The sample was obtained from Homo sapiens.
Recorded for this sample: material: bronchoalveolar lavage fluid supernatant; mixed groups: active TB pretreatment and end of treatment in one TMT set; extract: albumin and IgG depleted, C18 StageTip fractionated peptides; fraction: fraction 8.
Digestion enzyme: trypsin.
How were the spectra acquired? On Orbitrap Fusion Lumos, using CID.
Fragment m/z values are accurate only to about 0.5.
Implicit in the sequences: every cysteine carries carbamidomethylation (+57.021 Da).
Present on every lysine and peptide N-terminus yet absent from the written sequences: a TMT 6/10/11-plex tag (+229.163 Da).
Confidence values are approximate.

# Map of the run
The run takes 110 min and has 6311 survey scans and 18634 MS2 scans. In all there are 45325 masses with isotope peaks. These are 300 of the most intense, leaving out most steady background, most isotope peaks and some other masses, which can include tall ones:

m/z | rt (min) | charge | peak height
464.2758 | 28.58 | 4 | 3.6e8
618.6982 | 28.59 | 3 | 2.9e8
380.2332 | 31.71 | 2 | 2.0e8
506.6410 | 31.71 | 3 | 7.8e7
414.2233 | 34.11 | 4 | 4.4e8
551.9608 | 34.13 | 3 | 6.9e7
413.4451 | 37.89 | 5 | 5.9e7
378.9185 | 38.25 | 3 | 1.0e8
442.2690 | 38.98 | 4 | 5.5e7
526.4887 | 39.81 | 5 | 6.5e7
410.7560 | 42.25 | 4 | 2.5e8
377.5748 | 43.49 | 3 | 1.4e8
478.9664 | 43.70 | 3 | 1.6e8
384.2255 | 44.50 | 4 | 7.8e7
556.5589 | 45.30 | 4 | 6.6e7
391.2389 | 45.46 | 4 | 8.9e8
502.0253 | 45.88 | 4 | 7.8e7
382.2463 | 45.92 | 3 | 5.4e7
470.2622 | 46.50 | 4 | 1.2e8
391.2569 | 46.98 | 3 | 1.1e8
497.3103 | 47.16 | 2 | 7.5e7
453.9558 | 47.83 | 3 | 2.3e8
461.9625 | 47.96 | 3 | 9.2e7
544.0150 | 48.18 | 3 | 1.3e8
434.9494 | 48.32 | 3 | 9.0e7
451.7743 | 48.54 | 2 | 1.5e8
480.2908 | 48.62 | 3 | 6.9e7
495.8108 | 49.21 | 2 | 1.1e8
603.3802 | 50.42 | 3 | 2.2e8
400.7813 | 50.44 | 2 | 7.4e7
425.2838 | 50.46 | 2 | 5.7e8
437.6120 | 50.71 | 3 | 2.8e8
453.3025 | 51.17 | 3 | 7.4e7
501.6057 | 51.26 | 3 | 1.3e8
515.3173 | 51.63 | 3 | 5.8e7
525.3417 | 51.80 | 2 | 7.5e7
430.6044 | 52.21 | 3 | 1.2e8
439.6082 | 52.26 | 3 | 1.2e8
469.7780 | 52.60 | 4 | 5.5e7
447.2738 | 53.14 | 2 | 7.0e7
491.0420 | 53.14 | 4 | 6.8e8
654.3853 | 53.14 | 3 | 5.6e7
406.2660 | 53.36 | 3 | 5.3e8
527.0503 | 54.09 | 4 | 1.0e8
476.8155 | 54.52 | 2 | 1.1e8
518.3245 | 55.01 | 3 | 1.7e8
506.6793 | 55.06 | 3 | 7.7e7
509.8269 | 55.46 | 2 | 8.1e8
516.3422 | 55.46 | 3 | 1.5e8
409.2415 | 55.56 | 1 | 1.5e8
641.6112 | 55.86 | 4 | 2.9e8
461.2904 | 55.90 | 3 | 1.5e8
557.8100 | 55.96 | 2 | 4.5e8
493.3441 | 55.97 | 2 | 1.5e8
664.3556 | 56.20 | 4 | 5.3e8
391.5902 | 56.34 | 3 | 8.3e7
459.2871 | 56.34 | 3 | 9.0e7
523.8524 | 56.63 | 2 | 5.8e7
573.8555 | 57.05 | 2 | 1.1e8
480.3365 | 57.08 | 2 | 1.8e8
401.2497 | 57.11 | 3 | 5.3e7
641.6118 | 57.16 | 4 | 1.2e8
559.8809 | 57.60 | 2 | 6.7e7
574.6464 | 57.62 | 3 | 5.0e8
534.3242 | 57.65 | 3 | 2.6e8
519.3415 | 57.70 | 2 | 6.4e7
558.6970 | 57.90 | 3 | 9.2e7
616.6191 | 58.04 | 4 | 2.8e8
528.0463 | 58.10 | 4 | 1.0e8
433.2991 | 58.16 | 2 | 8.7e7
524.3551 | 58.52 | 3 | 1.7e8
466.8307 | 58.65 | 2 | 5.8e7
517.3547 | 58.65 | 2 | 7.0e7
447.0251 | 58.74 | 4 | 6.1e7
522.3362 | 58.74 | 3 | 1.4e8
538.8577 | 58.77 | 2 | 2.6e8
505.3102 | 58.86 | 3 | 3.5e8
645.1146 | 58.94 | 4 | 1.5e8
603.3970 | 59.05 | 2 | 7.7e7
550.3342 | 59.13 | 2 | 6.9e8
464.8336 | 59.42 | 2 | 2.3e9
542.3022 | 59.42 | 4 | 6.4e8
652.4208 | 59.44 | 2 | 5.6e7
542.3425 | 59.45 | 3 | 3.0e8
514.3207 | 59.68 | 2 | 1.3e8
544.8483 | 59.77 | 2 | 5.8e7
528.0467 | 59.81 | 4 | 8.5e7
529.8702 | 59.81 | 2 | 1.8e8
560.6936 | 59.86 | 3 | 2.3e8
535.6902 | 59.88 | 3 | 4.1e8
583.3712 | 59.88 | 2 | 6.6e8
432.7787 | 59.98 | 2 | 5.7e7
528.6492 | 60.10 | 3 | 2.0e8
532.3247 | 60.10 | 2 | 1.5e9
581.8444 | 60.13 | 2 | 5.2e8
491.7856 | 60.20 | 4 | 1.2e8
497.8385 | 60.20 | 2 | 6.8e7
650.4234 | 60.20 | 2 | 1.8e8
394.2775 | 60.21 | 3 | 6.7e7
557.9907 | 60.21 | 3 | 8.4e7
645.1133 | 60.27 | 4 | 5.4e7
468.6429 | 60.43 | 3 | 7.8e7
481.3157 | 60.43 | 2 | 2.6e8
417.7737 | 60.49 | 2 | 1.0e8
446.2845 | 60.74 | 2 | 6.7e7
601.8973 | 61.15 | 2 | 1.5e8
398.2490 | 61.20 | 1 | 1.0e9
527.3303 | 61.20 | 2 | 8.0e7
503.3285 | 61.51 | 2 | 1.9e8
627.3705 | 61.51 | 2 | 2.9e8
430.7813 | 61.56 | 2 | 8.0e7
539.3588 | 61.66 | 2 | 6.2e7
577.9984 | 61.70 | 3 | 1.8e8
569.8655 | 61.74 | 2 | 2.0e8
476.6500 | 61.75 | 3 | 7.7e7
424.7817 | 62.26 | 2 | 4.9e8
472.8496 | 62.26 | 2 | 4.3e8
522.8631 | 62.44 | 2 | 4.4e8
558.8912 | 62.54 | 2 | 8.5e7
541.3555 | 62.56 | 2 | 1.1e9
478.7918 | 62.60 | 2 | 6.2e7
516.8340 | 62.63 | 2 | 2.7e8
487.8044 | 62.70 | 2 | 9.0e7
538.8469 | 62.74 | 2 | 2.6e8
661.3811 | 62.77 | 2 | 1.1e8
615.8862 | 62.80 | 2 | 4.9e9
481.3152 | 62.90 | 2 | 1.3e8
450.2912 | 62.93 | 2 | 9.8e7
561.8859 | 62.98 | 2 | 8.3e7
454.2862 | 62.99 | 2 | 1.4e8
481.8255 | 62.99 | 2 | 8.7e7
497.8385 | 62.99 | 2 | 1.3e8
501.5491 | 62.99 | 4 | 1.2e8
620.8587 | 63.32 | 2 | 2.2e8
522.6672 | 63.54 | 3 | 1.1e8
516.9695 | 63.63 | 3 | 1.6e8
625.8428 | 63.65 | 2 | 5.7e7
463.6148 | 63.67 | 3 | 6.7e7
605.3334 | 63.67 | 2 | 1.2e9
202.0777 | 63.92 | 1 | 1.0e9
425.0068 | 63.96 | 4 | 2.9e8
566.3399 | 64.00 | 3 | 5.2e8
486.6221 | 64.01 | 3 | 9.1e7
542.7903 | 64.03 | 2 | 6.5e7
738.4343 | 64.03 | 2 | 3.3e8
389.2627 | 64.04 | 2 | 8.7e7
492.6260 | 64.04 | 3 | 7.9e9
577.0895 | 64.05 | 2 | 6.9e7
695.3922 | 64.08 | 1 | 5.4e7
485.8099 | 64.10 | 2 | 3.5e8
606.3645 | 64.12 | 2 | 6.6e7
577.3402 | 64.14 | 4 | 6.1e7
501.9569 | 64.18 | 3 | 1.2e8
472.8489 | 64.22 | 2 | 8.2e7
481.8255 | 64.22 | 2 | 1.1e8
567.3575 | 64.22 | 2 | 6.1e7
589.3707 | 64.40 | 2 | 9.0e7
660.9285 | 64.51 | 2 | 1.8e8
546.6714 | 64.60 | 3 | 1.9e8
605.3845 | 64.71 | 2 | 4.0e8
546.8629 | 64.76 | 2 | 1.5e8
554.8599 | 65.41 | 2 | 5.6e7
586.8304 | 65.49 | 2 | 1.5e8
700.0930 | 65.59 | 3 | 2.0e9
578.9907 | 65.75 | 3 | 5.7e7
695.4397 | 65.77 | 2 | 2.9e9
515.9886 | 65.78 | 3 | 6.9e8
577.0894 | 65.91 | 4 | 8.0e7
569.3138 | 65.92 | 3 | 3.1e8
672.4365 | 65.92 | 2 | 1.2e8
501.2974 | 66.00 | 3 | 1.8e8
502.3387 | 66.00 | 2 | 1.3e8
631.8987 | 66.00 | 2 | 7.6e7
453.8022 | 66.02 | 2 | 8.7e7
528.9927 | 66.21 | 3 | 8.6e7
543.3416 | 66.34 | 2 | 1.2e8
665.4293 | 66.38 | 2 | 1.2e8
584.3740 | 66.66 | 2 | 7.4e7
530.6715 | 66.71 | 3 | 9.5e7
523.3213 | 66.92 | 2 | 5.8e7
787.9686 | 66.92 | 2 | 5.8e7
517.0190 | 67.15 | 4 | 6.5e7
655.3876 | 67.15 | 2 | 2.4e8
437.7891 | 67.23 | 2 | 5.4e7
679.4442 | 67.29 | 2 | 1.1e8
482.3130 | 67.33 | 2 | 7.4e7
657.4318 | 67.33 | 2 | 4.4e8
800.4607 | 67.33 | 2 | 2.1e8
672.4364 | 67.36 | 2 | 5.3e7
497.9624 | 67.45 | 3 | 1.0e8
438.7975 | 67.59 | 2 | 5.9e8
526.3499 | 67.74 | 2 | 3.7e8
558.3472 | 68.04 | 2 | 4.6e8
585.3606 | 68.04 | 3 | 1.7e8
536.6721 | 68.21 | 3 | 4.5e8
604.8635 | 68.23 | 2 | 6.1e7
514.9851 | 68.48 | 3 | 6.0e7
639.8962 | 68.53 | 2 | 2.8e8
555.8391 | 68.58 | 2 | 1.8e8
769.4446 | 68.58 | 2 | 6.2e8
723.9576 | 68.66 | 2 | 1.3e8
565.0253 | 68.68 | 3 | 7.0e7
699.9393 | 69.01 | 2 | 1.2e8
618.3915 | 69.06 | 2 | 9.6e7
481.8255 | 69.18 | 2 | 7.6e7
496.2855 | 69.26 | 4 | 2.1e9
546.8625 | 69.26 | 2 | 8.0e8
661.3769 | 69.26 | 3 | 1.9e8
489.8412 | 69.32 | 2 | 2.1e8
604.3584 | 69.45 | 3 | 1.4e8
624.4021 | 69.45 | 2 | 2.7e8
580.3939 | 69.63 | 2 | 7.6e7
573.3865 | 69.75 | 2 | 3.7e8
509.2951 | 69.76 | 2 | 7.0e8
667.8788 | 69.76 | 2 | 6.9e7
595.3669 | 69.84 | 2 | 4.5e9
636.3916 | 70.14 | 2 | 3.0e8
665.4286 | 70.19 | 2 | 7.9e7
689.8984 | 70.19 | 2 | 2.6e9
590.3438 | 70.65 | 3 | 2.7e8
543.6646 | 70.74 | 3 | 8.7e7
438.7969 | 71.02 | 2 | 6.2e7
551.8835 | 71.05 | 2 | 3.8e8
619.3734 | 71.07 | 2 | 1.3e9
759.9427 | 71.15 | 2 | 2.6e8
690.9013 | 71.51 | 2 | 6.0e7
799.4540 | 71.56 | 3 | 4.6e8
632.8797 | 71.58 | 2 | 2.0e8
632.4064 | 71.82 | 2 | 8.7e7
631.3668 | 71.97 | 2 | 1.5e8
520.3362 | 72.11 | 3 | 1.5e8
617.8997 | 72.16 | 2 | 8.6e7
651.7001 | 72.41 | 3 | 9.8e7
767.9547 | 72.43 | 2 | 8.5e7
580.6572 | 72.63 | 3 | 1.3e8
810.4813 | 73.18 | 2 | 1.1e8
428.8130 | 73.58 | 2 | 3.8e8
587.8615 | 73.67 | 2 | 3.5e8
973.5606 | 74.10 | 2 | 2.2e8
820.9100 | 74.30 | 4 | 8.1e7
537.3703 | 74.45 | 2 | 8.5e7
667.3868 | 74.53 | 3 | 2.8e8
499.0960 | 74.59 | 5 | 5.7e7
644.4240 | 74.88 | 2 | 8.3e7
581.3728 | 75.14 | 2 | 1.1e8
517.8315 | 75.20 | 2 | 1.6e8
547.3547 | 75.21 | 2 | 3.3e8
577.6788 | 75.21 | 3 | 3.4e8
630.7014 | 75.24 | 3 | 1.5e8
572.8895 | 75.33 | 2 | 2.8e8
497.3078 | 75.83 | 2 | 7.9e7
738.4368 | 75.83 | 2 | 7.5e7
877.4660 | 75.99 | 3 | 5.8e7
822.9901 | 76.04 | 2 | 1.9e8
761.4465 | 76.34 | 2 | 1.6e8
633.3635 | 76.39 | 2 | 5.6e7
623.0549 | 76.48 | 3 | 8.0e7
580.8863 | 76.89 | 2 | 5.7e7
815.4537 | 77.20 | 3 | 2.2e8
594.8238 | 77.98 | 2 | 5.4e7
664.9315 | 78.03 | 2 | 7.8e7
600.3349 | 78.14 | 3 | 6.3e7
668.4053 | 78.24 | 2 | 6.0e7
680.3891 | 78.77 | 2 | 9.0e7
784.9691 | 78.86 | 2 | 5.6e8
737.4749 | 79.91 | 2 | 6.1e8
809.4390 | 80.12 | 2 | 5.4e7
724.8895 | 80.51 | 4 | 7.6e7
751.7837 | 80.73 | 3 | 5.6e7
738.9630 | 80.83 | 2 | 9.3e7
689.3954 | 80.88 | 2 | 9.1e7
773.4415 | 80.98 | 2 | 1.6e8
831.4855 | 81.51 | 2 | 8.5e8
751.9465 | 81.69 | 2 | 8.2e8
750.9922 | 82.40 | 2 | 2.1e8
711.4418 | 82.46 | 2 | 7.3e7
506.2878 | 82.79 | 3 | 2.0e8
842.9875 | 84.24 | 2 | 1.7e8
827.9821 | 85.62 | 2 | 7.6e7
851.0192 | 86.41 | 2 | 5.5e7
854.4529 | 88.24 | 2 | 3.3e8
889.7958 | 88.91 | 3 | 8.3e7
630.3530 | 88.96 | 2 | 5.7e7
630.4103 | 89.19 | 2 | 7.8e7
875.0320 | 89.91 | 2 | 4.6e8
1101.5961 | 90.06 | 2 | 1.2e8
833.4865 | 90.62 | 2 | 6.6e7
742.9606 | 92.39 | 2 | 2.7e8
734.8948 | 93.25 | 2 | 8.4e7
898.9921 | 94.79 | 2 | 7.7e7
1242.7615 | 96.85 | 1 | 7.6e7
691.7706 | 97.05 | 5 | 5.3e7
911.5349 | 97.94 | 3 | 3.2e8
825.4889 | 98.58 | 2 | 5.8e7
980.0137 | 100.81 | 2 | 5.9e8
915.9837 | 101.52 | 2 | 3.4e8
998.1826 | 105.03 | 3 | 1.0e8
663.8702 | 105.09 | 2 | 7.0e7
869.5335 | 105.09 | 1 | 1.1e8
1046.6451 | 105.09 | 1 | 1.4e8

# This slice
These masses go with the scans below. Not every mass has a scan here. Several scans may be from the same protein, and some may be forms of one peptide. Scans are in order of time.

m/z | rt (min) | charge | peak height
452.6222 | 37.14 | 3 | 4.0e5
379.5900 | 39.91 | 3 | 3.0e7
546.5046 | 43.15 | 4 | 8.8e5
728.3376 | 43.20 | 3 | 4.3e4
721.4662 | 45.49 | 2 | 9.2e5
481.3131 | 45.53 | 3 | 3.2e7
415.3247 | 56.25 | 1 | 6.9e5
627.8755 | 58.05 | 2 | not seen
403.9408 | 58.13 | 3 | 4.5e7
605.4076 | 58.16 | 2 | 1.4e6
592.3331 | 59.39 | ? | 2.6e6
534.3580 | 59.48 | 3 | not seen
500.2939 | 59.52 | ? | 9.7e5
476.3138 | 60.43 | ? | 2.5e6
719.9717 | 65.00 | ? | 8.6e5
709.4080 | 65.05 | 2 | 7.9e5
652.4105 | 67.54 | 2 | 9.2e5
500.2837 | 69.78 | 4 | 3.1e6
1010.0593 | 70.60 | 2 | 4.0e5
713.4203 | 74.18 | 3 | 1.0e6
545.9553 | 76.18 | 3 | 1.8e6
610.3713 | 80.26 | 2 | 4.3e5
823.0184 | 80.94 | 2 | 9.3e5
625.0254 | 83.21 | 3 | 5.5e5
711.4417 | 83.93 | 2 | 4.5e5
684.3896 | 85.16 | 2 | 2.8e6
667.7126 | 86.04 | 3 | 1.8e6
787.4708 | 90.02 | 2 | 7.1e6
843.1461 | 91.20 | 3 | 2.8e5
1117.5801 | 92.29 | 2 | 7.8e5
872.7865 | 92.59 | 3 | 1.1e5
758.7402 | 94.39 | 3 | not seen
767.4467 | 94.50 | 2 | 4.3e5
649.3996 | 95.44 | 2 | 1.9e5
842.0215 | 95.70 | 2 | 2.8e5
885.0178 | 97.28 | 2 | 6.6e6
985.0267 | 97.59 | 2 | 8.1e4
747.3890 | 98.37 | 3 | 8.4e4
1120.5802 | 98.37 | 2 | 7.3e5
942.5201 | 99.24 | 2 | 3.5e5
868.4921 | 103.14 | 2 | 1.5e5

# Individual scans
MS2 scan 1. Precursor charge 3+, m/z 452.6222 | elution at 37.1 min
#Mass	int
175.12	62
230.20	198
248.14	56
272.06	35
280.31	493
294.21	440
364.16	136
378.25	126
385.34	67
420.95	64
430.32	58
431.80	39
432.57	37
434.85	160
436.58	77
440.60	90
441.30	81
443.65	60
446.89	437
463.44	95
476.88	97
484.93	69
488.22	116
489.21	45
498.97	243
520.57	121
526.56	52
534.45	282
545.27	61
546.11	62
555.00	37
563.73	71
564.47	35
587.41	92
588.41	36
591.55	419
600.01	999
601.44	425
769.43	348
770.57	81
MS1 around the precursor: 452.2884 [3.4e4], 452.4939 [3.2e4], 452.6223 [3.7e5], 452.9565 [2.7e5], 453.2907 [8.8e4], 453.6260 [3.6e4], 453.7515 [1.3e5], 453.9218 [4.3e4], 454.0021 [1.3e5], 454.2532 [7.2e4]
What it could be:
  KPALGAANR [99%]
From: Lactoperoxidase (LPO, P22079)
Fragment ions: 175.12: y1; 488.22: y5; 601.44: y6; 769.43: y8; 385.34: y8++; 587.41: b1; 294.21: b1++; 378.25: b3++; 434.85: b4++; 463.44: b5++; 498.97: b6++; 534.45: b7++; 591.55: b8++; 272.06: y2-NH3; 446.89: parent-H2O+++; 489.21: y5 iso1; 588.41: b1 iso1; 770.57: y8 iso1

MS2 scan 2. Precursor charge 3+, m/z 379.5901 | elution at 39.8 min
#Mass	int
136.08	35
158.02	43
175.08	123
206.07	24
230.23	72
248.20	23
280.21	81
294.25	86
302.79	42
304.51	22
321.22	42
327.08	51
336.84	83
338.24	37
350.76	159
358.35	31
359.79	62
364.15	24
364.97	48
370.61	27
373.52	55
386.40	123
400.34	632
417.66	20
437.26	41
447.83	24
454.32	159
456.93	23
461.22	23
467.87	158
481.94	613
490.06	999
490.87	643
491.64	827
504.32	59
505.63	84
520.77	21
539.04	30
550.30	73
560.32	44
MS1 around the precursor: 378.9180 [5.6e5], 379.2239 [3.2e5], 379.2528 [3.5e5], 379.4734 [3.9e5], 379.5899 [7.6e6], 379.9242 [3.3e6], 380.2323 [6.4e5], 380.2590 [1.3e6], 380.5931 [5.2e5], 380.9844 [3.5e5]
What it could be: no peptide assigned

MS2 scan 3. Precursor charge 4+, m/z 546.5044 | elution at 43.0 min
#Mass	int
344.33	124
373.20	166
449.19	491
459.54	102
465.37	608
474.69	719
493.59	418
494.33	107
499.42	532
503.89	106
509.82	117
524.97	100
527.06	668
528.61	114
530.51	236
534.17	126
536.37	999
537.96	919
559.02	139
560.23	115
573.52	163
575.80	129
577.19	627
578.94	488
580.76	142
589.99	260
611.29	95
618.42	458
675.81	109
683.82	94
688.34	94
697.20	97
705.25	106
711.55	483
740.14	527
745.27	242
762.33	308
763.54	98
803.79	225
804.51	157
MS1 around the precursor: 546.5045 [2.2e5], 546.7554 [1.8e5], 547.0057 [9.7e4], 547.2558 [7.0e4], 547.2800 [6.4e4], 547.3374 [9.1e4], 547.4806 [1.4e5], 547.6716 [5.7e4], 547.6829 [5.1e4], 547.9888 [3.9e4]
What it could be:
  IWQCHSHGWGQQNCR [99%]
From: Scavenger receptor cysteine-rich type 1 protein M130 (CD163, Q86VB7)
Fragment ions: 449.19: y3; 577.19: y4; 705.25: y5; 762.33: y6; 683.82: y11++; 509.82: y12+++; 589.99: b7++; 618.42: b8++; 711.55: b9++; 740.14: b10++; 803.79: b11++; 536.37: b11+++; 688.34: y5-NH3; 745.27: y6-NH3; 474.69: y7++ or b9+++

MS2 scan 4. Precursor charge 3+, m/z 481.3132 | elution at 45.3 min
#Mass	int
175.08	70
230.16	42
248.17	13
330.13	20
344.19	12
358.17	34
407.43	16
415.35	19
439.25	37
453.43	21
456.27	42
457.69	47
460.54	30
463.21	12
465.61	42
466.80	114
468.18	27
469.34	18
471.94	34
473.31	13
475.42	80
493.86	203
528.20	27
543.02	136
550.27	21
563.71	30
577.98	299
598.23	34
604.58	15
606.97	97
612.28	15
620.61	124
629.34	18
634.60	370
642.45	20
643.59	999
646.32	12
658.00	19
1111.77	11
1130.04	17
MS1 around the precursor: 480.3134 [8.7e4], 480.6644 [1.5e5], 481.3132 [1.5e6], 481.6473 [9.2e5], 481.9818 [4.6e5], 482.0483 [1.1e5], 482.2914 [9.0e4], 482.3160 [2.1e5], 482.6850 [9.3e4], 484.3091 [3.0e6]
What it could be:
  QGITKPAIR [99%]
From: Histone H4 (H4C1, P62805)
Fragment ions: 175.08: y1; 456.27: y4; 457.69: y6++; 543.02: y8++; 358.17: b1; 528.20: b3; 629.34: b4; 493.86: b5++; 577.98: b7++; 634.60: b8++; 439.25: y4-NH3; 475.42: parent-H2O+++

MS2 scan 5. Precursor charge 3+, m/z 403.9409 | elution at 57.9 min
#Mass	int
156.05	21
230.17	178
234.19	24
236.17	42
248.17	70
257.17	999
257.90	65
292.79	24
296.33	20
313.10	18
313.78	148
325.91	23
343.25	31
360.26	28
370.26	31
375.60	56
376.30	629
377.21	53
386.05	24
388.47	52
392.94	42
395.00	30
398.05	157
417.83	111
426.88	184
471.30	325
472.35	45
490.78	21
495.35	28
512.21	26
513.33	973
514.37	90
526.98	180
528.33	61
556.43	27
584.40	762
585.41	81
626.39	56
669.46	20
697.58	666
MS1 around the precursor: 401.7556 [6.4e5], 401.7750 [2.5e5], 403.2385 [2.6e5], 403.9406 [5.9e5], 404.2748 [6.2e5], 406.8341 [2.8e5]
What it could be:
  VIALAHK [95%]
From: Probable cation-transporting ATPase 13A5 (ATP13A5, Q4VNC0)
Fragment ions: 376.30: y1; 584.40: y3; 626.39: b4; 313.78: b4++; 417.83: b6++; 513.33: y2 or b3; 697.58: b5 or y4; 398.05: parent-H2O+++; 377.21: y1 iso1; 585.41: y3 iso1

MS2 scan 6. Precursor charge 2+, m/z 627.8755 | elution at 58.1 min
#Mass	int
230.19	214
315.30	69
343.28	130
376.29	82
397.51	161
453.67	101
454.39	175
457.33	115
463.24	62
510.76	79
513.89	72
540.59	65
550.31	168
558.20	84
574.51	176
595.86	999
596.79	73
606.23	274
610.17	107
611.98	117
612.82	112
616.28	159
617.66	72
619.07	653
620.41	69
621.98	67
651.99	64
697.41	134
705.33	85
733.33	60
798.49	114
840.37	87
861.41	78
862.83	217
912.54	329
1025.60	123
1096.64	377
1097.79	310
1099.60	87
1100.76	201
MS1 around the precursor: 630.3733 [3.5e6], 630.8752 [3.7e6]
What it could be:
  LNTFSSK [99%]
From: Coronin-1C (CORO1C, Q9ULV4) (or a close relative)
Fragment ions: 376.29: y1; 463.24: y2; 550.31: y3; 697.41: y4; 798.49: y5; 912.54: y6; 343.28: b1; 457.33: b2; 705.33: b4; 861.41: b6-H2O; 315.30: a1; 619.07: parent-H2O++

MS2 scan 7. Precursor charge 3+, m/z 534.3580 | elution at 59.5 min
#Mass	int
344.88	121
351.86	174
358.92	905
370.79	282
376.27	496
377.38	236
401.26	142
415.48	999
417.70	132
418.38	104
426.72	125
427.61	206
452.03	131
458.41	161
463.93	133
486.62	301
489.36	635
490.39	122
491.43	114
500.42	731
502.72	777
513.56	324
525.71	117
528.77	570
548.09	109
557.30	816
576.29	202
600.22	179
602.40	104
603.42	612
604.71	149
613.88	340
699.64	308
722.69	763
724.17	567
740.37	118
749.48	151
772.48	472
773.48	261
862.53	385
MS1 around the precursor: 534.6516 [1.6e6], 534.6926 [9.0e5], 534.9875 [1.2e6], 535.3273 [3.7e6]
What it could be:
  KEIPVSIK [99%]
From: STE20-like serine/threonine-protein kinase (SLK, Q9H2G2)
Fragment ions: 376.27: y1; 489.36: y2; 576.29: y3; 772.48: y5; 358.92: b2++; 415.48: b3++; 463.93: b4++; 513.56: b5++; 557.30: b6++; 613.88: b7++; 548.09: b6-H2O++; 490.39: y2 iso1; 773.48: y5 iso1

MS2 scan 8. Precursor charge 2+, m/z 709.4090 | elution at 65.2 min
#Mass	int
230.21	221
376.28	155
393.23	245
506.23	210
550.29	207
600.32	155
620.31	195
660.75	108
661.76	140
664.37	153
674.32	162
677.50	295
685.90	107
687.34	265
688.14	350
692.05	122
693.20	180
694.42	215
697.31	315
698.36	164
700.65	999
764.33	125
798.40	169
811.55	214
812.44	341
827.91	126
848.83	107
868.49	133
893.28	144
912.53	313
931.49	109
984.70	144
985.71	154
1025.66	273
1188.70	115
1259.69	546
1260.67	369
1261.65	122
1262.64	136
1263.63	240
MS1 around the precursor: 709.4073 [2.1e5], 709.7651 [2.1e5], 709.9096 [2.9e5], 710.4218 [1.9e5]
Against scan 6, this peptide measures about 163.07 Da heavier. The peaks in common include scan 6's y1, y3, y4, y5 and y6. Shifted by that mass: that scan's b1 to 506.23 (b2 here), b2 to 620.31 (b3 here), b4 to 868.49 (b5 here).
What it could be:
  YLNTFSSK [99%]
From: Coronin-1C (CORO1C, Q9ULV4) (or a close relative)
Fragment ions: 376.28: y1; 550.29: y3; 697.31: y4; 798.40: y5; 912.53: y6; 1025.66: y7; 393.23: b1; 506.23: b2; 620.31: b3; 868.49: b5; 700.65: parent-H2O++; 698.36: y4 iso1

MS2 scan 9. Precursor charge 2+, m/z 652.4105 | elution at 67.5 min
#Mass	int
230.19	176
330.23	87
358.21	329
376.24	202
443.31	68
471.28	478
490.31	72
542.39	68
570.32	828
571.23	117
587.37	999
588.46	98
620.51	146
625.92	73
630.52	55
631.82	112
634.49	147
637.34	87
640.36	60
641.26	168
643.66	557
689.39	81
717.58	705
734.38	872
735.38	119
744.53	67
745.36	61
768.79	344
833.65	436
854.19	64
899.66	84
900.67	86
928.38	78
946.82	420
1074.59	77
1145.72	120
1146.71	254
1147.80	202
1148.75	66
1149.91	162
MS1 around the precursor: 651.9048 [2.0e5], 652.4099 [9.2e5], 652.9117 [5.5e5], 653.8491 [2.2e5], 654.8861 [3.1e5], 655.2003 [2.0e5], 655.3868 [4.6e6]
What it could be:
  QLVFPNK [99%]
From: Gasdermin-B (GSDMB, Q8TAX9)
Fragment ions: 376.24: y1; 490.31: y2; 587.37: y3; 734.38: y4; 833.65: y5; 946.82: y6; 358.21: b1; 471.28: b2; 570.32: b3; 717.58: b4; 928.38: b6; 330.23: a1; 443.31: a2; 542.39: a3; 689.39: a4; 643.66: parent-H2O++; 571.23: b3 iso1; 588.46: y3 iso1; 735.38: y4 iso1

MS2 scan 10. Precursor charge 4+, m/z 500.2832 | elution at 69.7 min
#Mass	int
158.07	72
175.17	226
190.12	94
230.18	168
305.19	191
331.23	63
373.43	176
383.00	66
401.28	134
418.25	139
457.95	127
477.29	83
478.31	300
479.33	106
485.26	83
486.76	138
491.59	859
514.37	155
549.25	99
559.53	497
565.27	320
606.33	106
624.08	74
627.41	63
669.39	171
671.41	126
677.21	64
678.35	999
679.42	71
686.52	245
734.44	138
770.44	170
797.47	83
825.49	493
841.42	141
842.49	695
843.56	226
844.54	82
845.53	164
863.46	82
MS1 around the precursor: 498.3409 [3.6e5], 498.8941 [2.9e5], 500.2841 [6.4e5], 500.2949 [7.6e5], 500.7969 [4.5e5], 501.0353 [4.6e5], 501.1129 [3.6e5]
What it could be:
  YVGGQEH(ox)FAHLLILR [70%]
From: Alpha-1-acid glycoprotein 1 (ORM1, P02763), if the peptide is right
Fragment ions: 175.17: y1; 401.28: y3; 514.37: y4; 627.41: y5; 383.00: y6++; 418.25: y7++; 491.59: y8++; 549.25: b3; 606.33: b4; 734.44: b5; 863.46: b6; 686.52: b10++; 158.07: y1-NH3; 624.08: y10-H2O++; 845.53: b6-H2O; 677.21: b10-H2O++

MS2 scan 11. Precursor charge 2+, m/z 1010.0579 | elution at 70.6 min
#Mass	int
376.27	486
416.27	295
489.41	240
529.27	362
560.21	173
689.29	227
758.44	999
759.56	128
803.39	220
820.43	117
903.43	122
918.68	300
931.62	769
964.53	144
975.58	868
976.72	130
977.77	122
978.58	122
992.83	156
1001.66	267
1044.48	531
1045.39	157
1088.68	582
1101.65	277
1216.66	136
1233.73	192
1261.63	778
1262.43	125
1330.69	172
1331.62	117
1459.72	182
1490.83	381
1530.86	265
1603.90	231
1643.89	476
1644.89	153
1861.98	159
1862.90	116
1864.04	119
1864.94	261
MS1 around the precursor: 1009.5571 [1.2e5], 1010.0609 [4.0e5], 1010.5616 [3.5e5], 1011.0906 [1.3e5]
What it could be:
  SVICNQLGCPTAIK [99%]
From: Scavenger receptor cysteine-rich type 1 protein M130 (CD163, Q86VB7)
Fragment ions: 376.27: y1; 489.41: y2; 560.21: y3; 758.44: y5; 918.68: y6; 975.58: y7; 1088.68: y8; 1216.66: y9; 1330.69: y10; 1490.83: y11; 1603.90: y12; 416.27: b2; 529.27: b3; 689.29: b4; 803.39: b5; 931.62: b6; 1044.48: b7; 1101.65: b8; 1261.63: b9; 1459.72: b11; 1530.86: b12; 1643.89: b13; 903.43: a6; 759.56: y5 iso1; 976.72: y7 iso1; 1045.39: b7 iso1; 1331.62: y10 iso1; 1644.89: b13 iso1

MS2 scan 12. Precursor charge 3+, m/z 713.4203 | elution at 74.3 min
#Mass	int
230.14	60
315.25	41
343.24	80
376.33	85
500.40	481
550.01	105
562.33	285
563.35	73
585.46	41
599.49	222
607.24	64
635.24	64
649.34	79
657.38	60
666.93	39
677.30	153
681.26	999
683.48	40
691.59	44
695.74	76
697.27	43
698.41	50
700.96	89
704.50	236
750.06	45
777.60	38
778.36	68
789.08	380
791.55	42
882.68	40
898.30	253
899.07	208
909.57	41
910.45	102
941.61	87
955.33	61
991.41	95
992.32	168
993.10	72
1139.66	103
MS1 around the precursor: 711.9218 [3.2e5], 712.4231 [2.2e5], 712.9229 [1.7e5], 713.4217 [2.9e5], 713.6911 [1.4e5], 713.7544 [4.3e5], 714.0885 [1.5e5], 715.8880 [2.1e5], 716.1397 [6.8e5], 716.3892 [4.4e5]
What it could be:
  IPKSDVVYTDWK [99%]
From: Alpha-1-acid glycoprotein 1 (ORM1, P02763)
Fragment ions: 376.33: y1; 562.33: y2; 677.30: y3; 778.36: y4; 941.61: y5; 1139.66: y7; 898.30: y11++; 343.24: b1; 500.40: b5++; 550.01: b6++; 681.26: b8++; 789.08: b10++; 315.25: a1; 599.49: b7++ or y11+++; 563.35: y2 iso1

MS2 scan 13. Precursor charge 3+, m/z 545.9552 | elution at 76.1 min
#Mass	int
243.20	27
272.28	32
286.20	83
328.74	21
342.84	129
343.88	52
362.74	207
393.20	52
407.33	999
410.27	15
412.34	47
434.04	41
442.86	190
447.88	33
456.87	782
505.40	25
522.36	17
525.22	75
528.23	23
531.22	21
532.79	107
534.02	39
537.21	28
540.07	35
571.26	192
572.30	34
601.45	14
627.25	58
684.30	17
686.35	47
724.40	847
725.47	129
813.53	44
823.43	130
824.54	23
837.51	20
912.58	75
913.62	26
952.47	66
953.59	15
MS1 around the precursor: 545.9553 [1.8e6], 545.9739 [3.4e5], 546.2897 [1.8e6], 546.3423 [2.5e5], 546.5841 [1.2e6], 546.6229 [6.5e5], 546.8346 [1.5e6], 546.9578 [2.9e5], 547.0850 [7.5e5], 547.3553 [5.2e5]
What it could be:
  FGHLEVPSSMFR [99%]
From: Lactoperoxidase (LPO, P22079)
Fragment ions: 627.25: y5; 724.40: y6; 362.74: y6++; 823.43: y7; 412.34: y7++; 952.47: y8; 571.26: b3; 286.20: b3++; 342.84: b4++; 813.53: b5; 407.33: b5++; 912.58: b6; 456.87: b6++; 505.40: b7++; 447.88: b6-H2O++; 572.30: b3 iso1; 725.47: y6 iso1; 824.54: y7 iso1; 913.62: b6 iso1; 953.59: y8 iso1

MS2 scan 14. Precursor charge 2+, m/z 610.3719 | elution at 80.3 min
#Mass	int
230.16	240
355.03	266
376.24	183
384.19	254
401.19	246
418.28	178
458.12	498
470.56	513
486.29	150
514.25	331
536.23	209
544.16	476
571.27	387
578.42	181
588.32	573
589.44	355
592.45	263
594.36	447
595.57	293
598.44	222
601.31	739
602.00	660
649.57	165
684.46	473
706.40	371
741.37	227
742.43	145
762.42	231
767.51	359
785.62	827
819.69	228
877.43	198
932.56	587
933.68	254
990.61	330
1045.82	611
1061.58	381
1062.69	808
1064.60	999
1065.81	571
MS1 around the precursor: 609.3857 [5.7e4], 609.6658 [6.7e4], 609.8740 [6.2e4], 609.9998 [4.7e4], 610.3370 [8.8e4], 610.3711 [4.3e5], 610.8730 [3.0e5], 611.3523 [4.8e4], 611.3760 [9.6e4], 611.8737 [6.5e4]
What it could be:
  GNLGLTFLR [99%]
From: N-acetylmuramoyl-L-alanine amidase (PGLYRP2, Q96PD5)
Fragment ions: 536.23: y4; 649.57: y5; 706.40: y6; 819.69: y7; 401.19: b2; 514.25: b3; 571.27: b4; 684.46: b5; 785.62: b6; 932.56: b7; 1045.82: b8; 418.28: y3-NH3; 384.19: b2-NH3; 767.51: b6-H2O; 486.29: a3; 601.31: parent-H2O++

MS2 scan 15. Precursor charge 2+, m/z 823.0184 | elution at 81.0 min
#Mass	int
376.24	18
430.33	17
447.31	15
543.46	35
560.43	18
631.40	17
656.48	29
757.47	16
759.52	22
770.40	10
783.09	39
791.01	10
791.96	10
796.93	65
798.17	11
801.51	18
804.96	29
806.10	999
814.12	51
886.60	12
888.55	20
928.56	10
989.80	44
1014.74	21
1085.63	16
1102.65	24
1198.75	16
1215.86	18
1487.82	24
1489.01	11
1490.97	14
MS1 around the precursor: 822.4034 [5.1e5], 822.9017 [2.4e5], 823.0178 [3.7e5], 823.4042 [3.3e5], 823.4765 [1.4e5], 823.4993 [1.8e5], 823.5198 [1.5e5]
What it could be:
  SILLTEQALAK [99%]
From: Extracellular glycoprotein lacritin (LACRT, Q9GZZ8)
Fragment ions: 447.31: y2; 560.43: y3; 759.52: y5; 888.55: y6; 989.80: y7; 1102.65: y8; 656.48: b4; 886.60: b6; 1014.74: b7; 814.12: parent-H2O++

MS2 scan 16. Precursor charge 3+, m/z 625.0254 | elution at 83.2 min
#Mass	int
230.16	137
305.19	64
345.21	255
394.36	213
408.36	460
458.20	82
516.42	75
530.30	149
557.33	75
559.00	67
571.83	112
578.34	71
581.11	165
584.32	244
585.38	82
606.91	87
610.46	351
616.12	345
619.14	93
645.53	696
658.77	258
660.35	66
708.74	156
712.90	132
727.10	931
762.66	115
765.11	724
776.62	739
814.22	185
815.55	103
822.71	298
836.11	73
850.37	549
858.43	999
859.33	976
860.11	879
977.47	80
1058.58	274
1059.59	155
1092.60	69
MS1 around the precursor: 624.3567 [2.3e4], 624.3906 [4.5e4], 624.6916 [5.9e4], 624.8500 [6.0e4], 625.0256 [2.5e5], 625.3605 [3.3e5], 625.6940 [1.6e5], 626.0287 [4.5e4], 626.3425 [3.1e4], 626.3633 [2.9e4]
What it could be:
  DLKPFTEYVFR [99%]
From: Interleukin-6 receptor subunit beta (IL6ST, P40189)
Fragment ions: 584.32: y4; 814.22: y6; 1058.58: y8; 708.74: y9++; 765.11: y10++; 345.21: b1; 458.20: b2; 815.55: b3; 581.11: b6++; 645.53: b7++; 727.10: b8++; 776.62: b9++; 850.37: b10++; 305.19: y2-NH3; 571.83: b6-H2O++; 619.14: parent-H2O+++; 585.38: y4 iso1

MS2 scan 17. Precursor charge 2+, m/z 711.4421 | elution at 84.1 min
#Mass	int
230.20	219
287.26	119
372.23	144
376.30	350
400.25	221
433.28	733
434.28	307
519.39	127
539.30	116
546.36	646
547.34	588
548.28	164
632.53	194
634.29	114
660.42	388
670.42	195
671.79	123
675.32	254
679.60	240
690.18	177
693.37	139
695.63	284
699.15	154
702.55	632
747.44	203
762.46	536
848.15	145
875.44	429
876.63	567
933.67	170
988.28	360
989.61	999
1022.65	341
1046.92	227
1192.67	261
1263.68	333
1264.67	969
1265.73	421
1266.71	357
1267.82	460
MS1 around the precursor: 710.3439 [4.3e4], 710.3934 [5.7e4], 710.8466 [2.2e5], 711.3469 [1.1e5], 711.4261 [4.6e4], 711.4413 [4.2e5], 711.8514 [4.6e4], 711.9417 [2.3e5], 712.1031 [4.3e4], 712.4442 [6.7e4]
What it could be:
  FLGLEVTGK [75%]
  FGLLEVTGK [5%]
The order of two neighbouring residues is in doubt.
From: Stromelysin-1 (MMP3, P08254) (or a close relative), if the peptide is right
Fragment ions, taking the likeliest candidate: 376.30: y1; 433.28: y2; 762.46: y5; 875.44: y6; 660.42: b4; 989.61: b7; 519.39: a3; 702.55: parent-H2O++

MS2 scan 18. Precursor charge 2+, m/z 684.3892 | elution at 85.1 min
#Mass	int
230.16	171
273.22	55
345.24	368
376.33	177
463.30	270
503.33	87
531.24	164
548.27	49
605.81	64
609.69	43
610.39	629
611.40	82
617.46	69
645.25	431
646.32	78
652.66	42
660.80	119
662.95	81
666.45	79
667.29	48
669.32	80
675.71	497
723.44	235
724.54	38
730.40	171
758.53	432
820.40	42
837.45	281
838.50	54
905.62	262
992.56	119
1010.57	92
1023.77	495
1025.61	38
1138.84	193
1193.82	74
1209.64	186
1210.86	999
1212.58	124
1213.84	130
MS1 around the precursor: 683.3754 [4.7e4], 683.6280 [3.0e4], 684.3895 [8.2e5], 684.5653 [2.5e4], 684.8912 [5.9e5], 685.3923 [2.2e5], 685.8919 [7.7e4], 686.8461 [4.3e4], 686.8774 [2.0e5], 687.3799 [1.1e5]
What it could be:
  DWNIFSK [99%]
From: Macrophage colony-stimulating factor 1 (CSF1, P09603)
Fragment ions: 376.33: y1; 463.30: y2; 610.39: y3; 723.44: y4; 837.45: y5; 1023.77: y6; 345.24: b1; 531.24: b2; 645.25: b3; 758.53: b4; 905.62: b5; 992.56: b6; 820.40: y5-NH3; 503.33: a2; 617.46: a3; 730.40: a4; 675.71: parent-H2O++; 611.40: y3 iso1; 646.32: b3 iso1; 724.54: y4 iso1; 838.50: y5 iso1

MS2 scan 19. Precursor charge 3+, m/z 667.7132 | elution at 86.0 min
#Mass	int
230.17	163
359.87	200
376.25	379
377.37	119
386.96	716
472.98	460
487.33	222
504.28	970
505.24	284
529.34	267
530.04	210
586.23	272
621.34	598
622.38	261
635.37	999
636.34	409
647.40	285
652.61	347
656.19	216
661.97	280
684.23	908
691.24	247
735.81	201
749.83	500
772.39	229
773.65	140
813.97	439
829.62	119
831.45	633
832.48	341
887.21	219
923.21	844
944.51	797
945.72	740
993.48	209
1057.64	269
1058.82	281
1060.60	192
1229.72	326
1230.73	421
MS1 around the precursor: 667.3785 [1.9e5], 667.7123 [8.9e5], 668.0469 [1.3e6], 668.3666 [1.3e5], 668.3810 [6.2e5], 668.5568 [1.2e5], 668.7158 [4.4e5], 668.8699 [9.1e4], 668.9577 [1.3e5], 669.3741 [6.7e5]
What it could be:
  DYLPILLGDHMQK [99%]
From: Lactoperoxidase (LPO, P22079)
Fragment ions: 376.25: y1; 504.28: y2; 635.37: y3; 772.39: y4; 386.96: y4++; 586.23: y8++; 691.24: y10++; 621.34: b3; 359.87: b4++; 831.45: b5; 1229.72: b9; 684.23: b10++; 749.83: b11++; 487.33: y2-NH3; 472.98: y6++ or b6++; 529.34: y7++ or b7++; 944.51: y6 or b6; 1057.64: b7 or y7; 661.97: parent-H2O+++; 377.37: y1 iso1; 505.24: y2 iso1; 622.38: b3 iso1; 636.34: y3 iso1; 832.48: b5 iso1

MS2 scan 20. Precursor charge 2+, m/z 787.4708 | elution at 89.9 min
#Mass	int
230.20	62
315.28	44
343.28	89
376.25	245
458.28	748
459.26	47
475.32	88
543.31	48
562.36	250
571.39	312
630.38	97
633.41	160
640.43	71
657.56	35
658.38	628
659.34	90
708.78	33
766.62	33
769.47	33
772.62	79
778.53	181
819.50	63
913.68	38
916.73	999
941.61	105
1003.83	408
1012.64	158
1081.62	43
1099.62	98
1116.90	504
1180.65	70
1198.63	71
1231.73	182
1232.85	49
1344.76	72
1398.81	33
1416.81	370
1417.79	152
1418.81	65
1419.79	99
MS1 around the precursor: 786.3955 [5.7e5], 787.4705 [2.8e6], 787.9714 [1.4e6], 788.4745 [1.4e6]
What it could be:
  LDLSPWASVK [99%]
From: Lactoperoxidase (LPO, P22079)
Fragment ions: 376.25: y1; 475.32: y2; 562.36: y3; 633.41: y4; 819.50: y5; 916.73: y6; 1003.83: y7; 1116.90: y8; 1231.73: y9; 343.28: b1; 458.28: b2; 571.39: b3; 658.38: b4; 941.61: b6; 1012.64: b7; 1099.62: b8; 1198.63: b9; 640.43: b4-H2O; 1081.62: b8-H2O; 1180.65: b9-H2O; 315.28: a1; 543.31: a3; 630.38: a4; 913.68: a6; 778.53: parent-H2O++; 459.26: b2 iso1; 659.34: b4 iso1; 1232.85: y9 iso1

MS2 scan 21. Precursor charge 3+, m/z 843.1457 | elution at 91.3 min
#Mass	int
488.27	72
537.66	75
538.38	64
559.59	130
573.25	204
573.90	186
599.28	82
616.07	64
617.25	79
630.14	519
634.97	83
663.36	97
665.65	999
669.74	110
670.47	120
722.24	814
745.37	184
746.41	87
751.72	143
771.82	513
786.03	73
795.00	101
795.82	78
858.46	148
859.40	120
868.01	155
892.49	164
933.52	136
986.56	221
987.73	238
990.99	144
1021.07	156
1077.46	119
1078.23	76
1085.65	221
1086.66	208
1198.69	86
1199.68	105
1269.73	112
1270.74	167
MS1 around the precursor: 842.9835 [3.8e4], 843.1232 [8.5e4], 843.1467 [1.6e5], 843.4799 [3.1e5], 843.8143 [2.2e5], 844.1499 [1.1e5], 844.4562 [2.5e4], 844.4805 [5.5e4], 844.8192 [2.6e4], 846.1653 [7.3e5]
What it could be:
  FRDNTPNAIAIVQLQELSLR [99%]
From: Macrophage colony-stimulating factor 1 (CSF1, P09603)
Fragment ions: 488.27: y4; 617.25: y5; 745.37: y6; 858.46: y7; 986.56: y8; 1085.65: y9; 1198.69: y10; 1269.73: y11; 537.66: b7++; 573.25: b8++; 630.14: b9++; 665.65: b10++; 722.24: b11++; 771.82: b12++; 892.49: b14++; 1077.46: b17++; 746.41: y6 iso1

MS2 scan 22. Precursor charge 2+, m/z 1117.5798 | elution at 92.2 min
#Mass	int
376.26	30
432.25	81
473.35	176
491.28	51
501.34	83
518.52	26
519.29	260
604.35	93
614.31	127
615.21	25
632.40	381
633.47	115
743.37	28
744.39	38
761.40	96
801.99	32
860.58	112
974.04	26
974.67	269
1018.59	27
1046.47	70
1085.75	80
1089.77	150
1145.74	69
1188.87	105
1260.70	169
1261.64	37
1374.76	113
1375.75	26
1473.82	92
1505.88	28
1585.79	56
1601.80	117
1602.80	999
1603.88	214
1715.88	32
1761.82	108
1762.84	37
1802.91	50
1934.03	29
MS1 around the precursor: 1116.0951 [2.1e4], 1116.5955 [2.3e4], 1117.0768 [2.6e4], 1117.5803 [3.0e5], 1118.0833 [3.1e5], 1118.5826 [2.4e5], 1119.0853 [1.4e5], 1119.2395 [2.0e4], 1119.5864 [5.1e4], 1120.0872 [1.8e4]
What it could be:
  AMSIPMWVDNVQCPK [99%]
From: Scavenger receptor cysteine-rich type 1 protein M130 (CD163, Q86VB7)
Fragment ions: 376.26: y1; 473.35: y2; 761.40: y4; 974.67: y6; 1089.77: y7; 1188.87: y8; 1505.88: y10; 1602.80: y11; 801.99: y11++; 1715.88: y12; 1802.91: y13; 1934.03: y14; 432.25: b2; 519.29: b3; 632.40: b4; 1046.47: b7; 1145.74: b8; 1260.70: b9; 1473.82: b11; 1601.80: b12; 1761.82: b13; 743.37: y4-H2O; 1585.79: y11-NH3; 501.34: b3-H2O; 614.31: b4-H2O; 491.28: a3; 604.35: a4; 1018.59: a7; 860.58: y5 or b6; 1374.76: y9 or b10; 615.21: b4-H2O iso1; 1261.64: b9 iso1; 1603.88: y11 iso1; 1762.84: b13 iso1

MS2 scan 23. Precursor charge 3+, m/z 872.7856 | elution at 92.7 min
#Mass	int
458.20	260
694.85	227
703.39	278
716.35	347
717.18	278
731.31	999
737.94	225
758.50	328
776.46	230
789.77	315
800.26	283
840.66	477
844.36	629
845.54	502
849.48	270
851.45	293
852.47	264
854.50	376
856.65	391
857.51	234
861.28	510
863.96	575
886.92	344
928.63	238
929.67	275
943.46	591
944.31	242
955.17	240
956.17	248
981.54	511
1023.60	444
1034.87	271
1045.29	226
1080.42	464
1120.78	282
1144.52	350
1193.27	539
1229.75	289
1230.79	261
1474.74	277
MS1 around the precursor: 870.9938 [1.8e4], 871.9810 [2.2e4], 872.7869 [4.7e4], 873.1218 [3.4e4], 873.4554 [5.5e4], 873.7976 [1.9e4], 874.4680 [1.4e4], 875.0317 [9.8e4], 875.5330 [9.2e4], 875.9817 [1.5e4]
What it could be:
  ELLSQGATLSGWYHLCLPEGR [99%]
From: Ficolin-3 (FCN3, O75636)
Fragment ions: 458.20: y4; 731.31: y6; 844.36: y7; 981.54: y8; 1144.52: y9; 1474.74: y12; 737.94: y12++; 800.26: b5; 928.63: b7; 1229.75: b10; 886.92: b14++; 943.46: b15++; 1023.60: b16++; 1080.42: b17++; 1193.27: b19++; 1230.79: b10 iso1

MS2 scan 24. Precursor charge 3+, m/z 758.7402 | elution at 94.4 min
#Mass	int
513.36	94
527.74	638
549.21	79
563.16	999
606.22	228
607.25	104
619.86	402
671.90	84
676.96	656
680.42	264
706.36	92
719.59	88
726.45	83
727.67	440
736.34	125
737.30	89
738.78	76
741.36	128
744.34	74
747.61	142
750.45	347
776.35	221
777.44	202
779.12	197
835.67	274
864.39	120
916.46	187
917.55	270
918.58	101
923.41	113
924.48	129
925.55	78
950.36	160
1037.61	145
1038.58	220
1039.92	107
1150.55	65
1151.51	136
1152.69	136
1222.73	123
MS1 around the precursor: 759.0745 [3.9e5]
What it could be:
  ELFSPLHALNFGIGGDTTR [99%]
From: Platelet-activating factor acetylhydrolase IB subunit alpha2 (PAFAH1B2, P68402)
Fragment ions: 549.21: y5; 606.22: y6; 776.35: y8; 923.41: y9; 1037.61: y10; 1150.55: y11; 736.34: y14++; 706.36: b4; 916.46: b6; 527.74: b7++; 563.16: b8++; 619.86: b9++; 741.36: b11-NH3++ or b11-H2O++; 607.25: y6 iso1

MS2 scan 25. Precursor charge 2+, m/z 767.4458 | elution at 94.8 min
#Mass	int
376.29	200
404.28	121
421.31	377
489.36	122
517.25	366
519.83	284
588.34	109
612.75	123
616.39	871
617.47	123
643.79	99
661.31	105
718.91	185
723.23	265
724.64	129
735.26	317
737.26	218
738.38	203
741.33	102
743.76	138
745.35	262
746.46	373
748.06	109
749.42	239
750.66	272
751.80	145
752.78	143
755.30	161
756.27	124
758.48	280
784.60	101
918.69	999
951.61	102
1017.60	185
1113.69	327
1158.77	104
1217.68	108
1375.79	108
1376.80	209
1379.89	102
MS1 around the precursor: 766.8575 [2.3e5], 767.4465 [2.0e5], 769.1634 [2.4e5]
What it could be:
  SSLVPALTDFVR [99%]
From: Protein CutA (CUTA, O60888)
Fragment ions: 421.31: y3; 918.69: y8; 1017.60: y9; 1217.68: y11; 404.28: b2; 517.25: b3; 616.39: b4; 784.60: b6; 1113.69: b9; 376.29: a2; 489.36: a3; 758.48: parent-H2O++; 617.47: b4 iso1

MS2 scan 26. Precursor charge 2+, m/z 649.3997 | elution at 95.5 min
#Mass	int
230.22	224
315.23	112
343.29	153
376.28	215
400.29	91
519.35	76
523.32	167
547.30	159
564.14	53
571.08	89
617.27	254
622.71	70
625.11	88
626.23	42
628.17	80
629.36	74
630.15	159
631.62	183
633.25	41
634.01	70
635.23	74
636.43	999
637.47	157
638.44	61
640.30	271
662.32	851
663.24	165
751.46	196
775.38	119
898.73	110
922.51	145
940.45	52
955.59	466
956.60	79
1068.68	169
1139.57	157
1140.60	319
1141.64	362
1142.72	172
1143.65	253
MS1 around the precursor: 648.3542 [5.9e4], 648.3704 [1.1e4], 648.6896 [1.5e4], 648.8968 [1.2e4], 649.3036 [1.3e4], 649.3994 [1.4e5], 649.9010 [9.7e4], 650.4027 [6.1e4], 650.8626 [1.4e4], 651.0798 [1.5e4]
What it could be:
  LGFDLFK [99%]
From: Serpin B13 (SERPINB13, Q9UIV8)
Fragment ions: 376.28: y1; 523.32: y2; 636.43: y3; 751.46: y4; 898.73: y5; 955.59: y6; 343.29: b1; 400.29: b2; 547.30: b3; 662.32: b4; 775.38: b5; 922.51: b6; 315.23: a1; 519.35: a3; 640.30: parent-H2O++; 637.47: y3 iso1; 663.24: b4 iso1; 956.60: y6 iso1

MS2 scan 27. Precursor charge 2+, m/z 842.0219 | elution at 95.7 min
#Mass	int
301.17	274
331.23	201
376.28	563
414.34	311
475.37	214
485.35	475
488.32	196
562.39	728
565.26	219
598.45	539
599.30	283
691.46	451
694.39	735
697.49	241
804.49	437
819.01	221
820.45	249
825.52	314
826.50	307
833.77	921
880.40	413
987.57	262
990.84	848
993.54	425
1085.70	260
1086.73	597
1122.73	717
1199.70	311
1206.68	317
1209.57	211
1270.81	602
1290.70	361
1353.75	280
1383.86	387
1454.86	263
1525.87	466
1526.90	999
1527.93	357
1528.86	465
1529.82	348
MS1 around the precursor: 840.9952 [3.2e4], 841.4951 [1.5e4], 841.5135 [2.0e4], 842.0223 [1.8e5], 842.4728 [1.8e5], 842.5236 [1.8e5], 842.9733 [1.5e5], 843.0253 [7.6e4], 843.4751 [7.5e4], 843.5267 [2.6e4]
What it could be:
  AIAIVQLQELSLR [99%]
From: Macrophage colony-stimulating factor 1 (CSF1, P09603)
Fragment ions: 488.32: y4; 1085.70: y9; 301.17: b1; 414.34: b2; 485.35: b3; 598.45: b4; 697.49: b5; 825.52: b6; 599.30: b4 iso1

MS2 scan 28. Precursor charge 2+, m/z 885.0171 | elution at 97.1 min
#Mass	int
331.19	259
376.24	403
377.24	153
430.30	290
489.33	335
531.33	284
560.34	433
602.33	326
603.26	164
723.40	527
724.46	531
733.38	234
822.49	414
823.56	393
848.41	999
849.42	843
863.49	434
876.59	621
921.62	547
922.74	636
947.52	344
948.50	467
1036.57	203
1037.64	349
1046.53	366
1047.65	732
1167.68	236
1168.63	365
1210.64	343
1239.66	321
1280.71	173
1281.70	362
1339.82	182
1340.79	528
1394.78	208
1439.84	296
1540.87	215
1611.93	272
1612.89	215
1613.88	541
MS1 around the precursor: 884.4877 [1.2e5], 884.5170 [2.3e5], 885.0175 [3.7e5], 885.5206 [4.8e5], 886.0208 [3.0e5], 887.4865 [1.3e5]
What it could be:
  TVTAMDVVYALK [99%]
From: Histone H4 (H4C1, P62805)
Fragment ions: 376.24: y1; 489.33: y2; 560.34: y3; 723.40: y4; 822.49: y5; 921.62: y6; 1036.57: y7; 1167.68: y8; 1339.82: y10; 331.19: b1; 430.30: b2; 531.33: b3; 602.33: b4; 733.38: b5; 848.41: b6; 947.52: b7; 1046.53: b8; 1280.71: b10; 603.26: b4 iso1

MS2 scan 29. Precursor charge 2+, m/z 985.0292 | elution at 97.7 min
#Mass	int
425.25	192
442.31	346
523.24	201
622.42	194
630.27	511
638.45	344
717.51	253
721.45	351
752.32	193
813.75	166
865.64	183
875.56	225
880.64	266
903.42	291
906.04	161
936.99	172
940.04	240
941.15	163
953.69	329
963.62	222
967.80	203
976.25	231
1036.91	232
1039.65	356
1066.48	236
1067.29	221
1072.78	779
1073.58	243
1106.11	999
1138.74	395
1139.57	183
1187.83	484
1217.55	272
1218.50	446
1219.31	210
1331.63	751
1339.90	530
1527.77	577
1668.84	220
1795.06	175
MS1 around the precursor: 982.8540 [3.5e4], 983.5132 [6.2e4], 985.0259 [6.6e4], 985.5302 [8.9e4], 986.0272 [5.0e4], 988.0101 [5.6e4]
What it could be:
  ASLESWWQNPVPGLR [99%]
From: 2'-5'-oligoadenylate synthase 3 (OAS3, Q9Y6K5)
Fragment ions: 442.31: y4; 638.45: y6; 752.32: y7; 880.64: y8; 1066.48: y9; 1339.90: y11; 1668.84: y14; 630.27: b4; 717.51: b5; 903.42: b6; 1217.55: b8; 1331.63: b9; 1527.77: b11; 1795.06: b14; 425.25: y4-NH3; 523.24: y5-H2O; 875.56: a6; 976.25: parent-H2O++

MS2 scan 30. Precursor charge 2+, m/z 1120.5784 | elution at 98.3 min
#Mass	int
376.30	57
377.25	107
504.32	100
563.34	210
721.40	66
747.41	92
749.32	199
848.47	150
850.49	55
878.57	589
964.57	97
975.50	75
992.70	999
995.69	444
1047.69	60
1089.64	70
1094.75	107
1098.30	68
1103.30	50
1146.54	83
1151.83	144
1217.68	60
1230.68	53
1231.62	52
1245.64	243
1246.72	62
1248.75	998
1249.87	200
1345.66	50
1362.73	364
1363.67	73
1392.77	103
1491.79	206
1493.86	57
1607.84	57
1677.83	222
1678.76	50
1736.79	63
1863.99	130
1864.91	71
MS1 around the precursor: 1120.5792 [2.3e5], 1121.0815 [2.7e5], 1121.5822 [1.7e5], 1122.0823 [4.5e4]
What it could be:
  FWWENPGVFTNEQK [99%]
From: Lactoperoxidase (LPO, P22079)
Fragment ions: 376.30: y1; 504.32: y2; 747.41: y4; 848.47: y5; 995.69: y6; 1094.75: y7; 1151.83: y8; 1248.75: y9; 1362.73: y10; 1491.79: y11; 1677.83: y12; 1863.99: y13; 377.25: b1; 563.34: b2; 749.32: b3; 878.57: b4; 992.70: b5; 1089.64: b6; 1146.54: b7; 1245.64: b8; 1392.77: b9; 1493.86: b10; 1607.84: b11; 1736.79: b12; 1864.91: b13; 1230.68: y9-H2O; 1345.66: y10-NH3; 975.50: b5-NH3; 721.40: a3; 850.49: a4; 964.57: a5; 1217.68: a8; 1246.72: b8 iso1; 1249.87: y9 iso1; 1363.67: y10 iso1; 1678.76: y12 iso1

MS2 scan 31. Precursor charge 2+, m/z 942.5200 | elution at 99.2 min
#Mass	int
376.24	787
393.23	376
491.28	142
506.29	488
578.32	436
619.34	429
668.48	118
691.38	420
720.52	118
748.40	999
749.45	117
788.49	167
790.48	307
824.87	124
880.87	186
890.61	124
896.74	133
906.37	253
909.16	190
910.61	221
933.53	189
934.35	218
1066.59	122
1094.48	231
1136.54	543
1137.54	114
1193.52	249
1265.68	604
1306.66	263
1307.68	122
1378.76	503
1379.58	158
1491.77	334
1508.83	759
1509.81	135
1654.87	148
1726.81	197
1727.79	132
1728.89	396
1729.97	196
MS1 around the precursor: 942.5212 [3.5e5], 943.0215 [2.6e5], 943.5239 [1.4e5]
What it could be:
  YILEWCVLSDK [99%]
From: Interleukin-6 receptor subunit beta (IL6ST, P40189)
Fragment ions: 376.24: y1; 491.28: y2; 578.32: y3; 691.38: y4; 790.48: y5; 1136.54: y7; 1265.68: y8; 1378.76: y9; 1491.77: y10; 393.23: b1; 506.29: b2; 619.34: b3; 748.40: b4; 1094.48: b6; 1193.52: b7; 1306.66: b8; 1508.83: b10; 720.52: a4; 933.53: parent-H2O++; 749.45: b4 iso1; 1137.54: y7 iso1; 1307.68: b8 iso1; 1379.58: y9 iso1; 1509.81: b10 iso1

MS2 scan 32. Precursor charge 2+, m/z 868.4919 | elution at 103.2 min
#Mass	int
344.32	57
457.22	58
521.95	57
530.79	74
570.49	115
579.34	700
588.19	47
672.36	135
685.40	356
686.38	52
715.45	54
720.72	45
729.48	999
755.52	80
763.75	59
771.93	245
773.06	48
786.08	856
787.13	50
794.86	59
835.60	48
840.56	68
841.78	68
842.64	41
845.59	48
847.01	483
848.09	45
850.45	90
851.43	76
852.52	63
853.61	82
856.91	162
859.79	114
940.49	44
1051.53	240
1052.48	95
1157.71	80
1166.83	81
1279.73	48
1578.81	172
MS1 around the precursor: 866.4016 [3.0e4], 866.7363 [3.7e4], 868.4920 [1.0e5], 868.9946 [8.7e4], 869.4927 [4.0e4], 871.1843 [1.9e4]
What it could be:
  NLLDKDWNIF [99%]
From: Macrophage colony-stimulating factor 1 (CSF1, P09603)
Fragment ions: 579.34: y4; 1051.53: y6; 1166.83: y7; 1279.73: y8; 344.32: b1; 457.22: b2; 570.49: b3; 685.40: b4; 521.95: b5++; 1157.71: b6; 672.36: b7++; 729.48: b8++; 786.08: b9++; 859.79: parent-H2O++; 686.38: b4 iso1; 1052.48: y6 iso1

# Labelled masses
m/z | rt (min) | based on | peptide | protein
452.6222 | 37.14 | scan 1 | KPALGAANR | LPO
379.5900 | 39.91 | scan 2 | not assigned | -
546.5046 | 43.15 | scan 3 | IWQCHSHGWGQQNCR | CD163
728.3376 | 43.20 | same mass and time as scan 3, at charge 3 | IWQCHSHGWGQQNCR | CD163
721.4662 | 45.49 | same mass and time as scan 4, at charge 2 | QGITKPAIR | H4C1
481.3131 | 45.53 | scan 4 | QGITKPAIR | H4C1
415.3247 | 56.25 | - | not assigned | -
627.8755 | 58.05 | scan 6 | LNTFSSK | CORO1C (or a close relative)
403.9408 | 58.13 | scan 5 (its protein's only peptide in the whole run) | VIALAHK | ATP13A5 (rests on one peptide)
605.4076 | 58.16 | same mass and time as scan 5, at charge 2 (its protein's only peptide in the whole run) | VIALAHK | ATP13A5 (rests on one peptide)
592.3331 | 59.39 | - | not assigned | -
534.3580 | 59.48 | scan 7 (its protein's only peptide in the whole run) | KEIPVSIK | SLK (rests on one peptide)
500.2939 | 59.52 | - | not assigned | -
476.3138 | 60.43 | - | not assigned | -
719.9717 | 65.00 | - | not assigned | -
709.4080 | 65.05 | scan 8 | YLNTFSSK | CORO1C (or a close relative)
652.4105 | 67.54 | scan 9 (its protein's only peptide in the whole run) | QLVFPNK | GSDMB (rests on one peptide)
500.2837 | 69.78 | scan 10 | YVGGQEH(ox)FAHLLILR (uncertain) | ORM1, if the peptide is right
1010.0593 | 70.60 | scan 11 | SVICNQLGCPTAIK | CD163
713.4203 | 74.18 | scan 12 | IPKSDVVYTDWK | ORM1
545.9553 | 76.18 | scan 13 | FGHLEVPSSMFR | LPO
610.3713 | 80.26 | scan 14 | GNLGLTFLR | PGLYRP2
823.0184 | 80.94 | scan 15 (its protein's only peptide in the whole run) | SILLTEQALAK | LACRT (rests on one peptide)
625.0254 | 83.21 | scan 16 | DLKPFTEYVFR | IL6ST
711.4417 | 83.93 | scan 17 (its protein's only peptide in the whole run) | FLGLEVTGK (uncertain) | MMP3 (or a close relative), if the peptide is right (rests on one peptide)
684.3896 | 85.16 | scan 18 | DWNIFSK | CSF1
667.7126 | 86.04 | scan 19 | DYLPILLGDHMQK | LPO
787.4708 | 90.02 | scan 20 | LDLSPWASVK | LPO
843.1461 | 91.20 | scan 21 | FRDNTPNAIAIVQLQELSLR | CSF1
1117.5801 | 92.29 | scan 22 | AMSIPMWVDNVQCPK | CD163
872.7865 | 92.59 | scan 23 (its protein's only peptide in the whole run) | ELLSQGATLSGWYHLCLPEGR | FCN3 (rests on one peptide)
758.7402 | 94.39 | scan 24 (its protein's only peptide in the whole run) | ELFSPLHALNFGIGGDTTR | PAFAH1B2 (rests on one peptide)
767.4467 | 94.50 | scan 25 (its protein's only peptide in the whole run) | SSLVPALTDFVR | CUTA (rests on one peptide)
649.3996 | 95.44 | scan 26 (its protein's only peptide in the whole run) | LGFDLFK | SERPINB13 (rests on one peptide)
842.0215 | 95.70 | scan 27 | AIAIVQLQELSLR | CSF1
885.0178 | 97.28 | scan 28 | TVTAMDVVYALK | H4C1
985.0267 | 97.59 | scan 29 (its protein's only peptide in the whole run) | ASLESWWQNPVPGLR | OAS3 (rests on one peptide)
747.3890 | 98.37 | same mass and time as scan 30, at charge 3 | FWWENPGVFTNEQK | LPO
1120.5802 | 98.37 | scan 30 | FWWENPGVFTNEQK | LPO
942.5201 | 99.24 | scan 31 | YILEWCVLSDK | IL6ST
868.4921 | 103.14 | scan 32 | NLLDKDWNIF | CSF1

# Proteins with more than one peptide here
- Scans 1, 13, 19, 20 and 30: 5 peptides of Lactoperoxidase (LPO, P22079). These scans cover residues 150-158, 428-440, 466-477, 645-658 and 702-711 of its 712 residues.
- Scans 3, 11 and 22: 3 peptides of Scavenger receptor cysteine-rich type 1 protein M130 (CD163, Q86VB7). These scans cover residues 86-99, 795-809 and 883-897 of its 1156 residues.
- Scans 4 and 28: 2 peptides of Histone H4 (H4C1, P62805). These scans cover residues 28-36 and 81-92 of its 103 residues.
- Scans 6 and 8: 2 peptides of Coronin-1C (CORO1C, Q9ULV4). These scans cover residues 304-311 of its 474 residues. Each could also come from a close relative.
- Scans 16 and 31: 2 peptides of Interleukin-6 receptor subunit beta (IL6ST, P40189). These scans cover residues 288-298 and 453-463 of its 918 residues.
- Scans 18, 21, 27 and 32: 4 peptides of Macrophage colony-stimulating factor 1 (CSF1, P09603). These scans cover residues 99-118 and 158-169 of its 554 residues.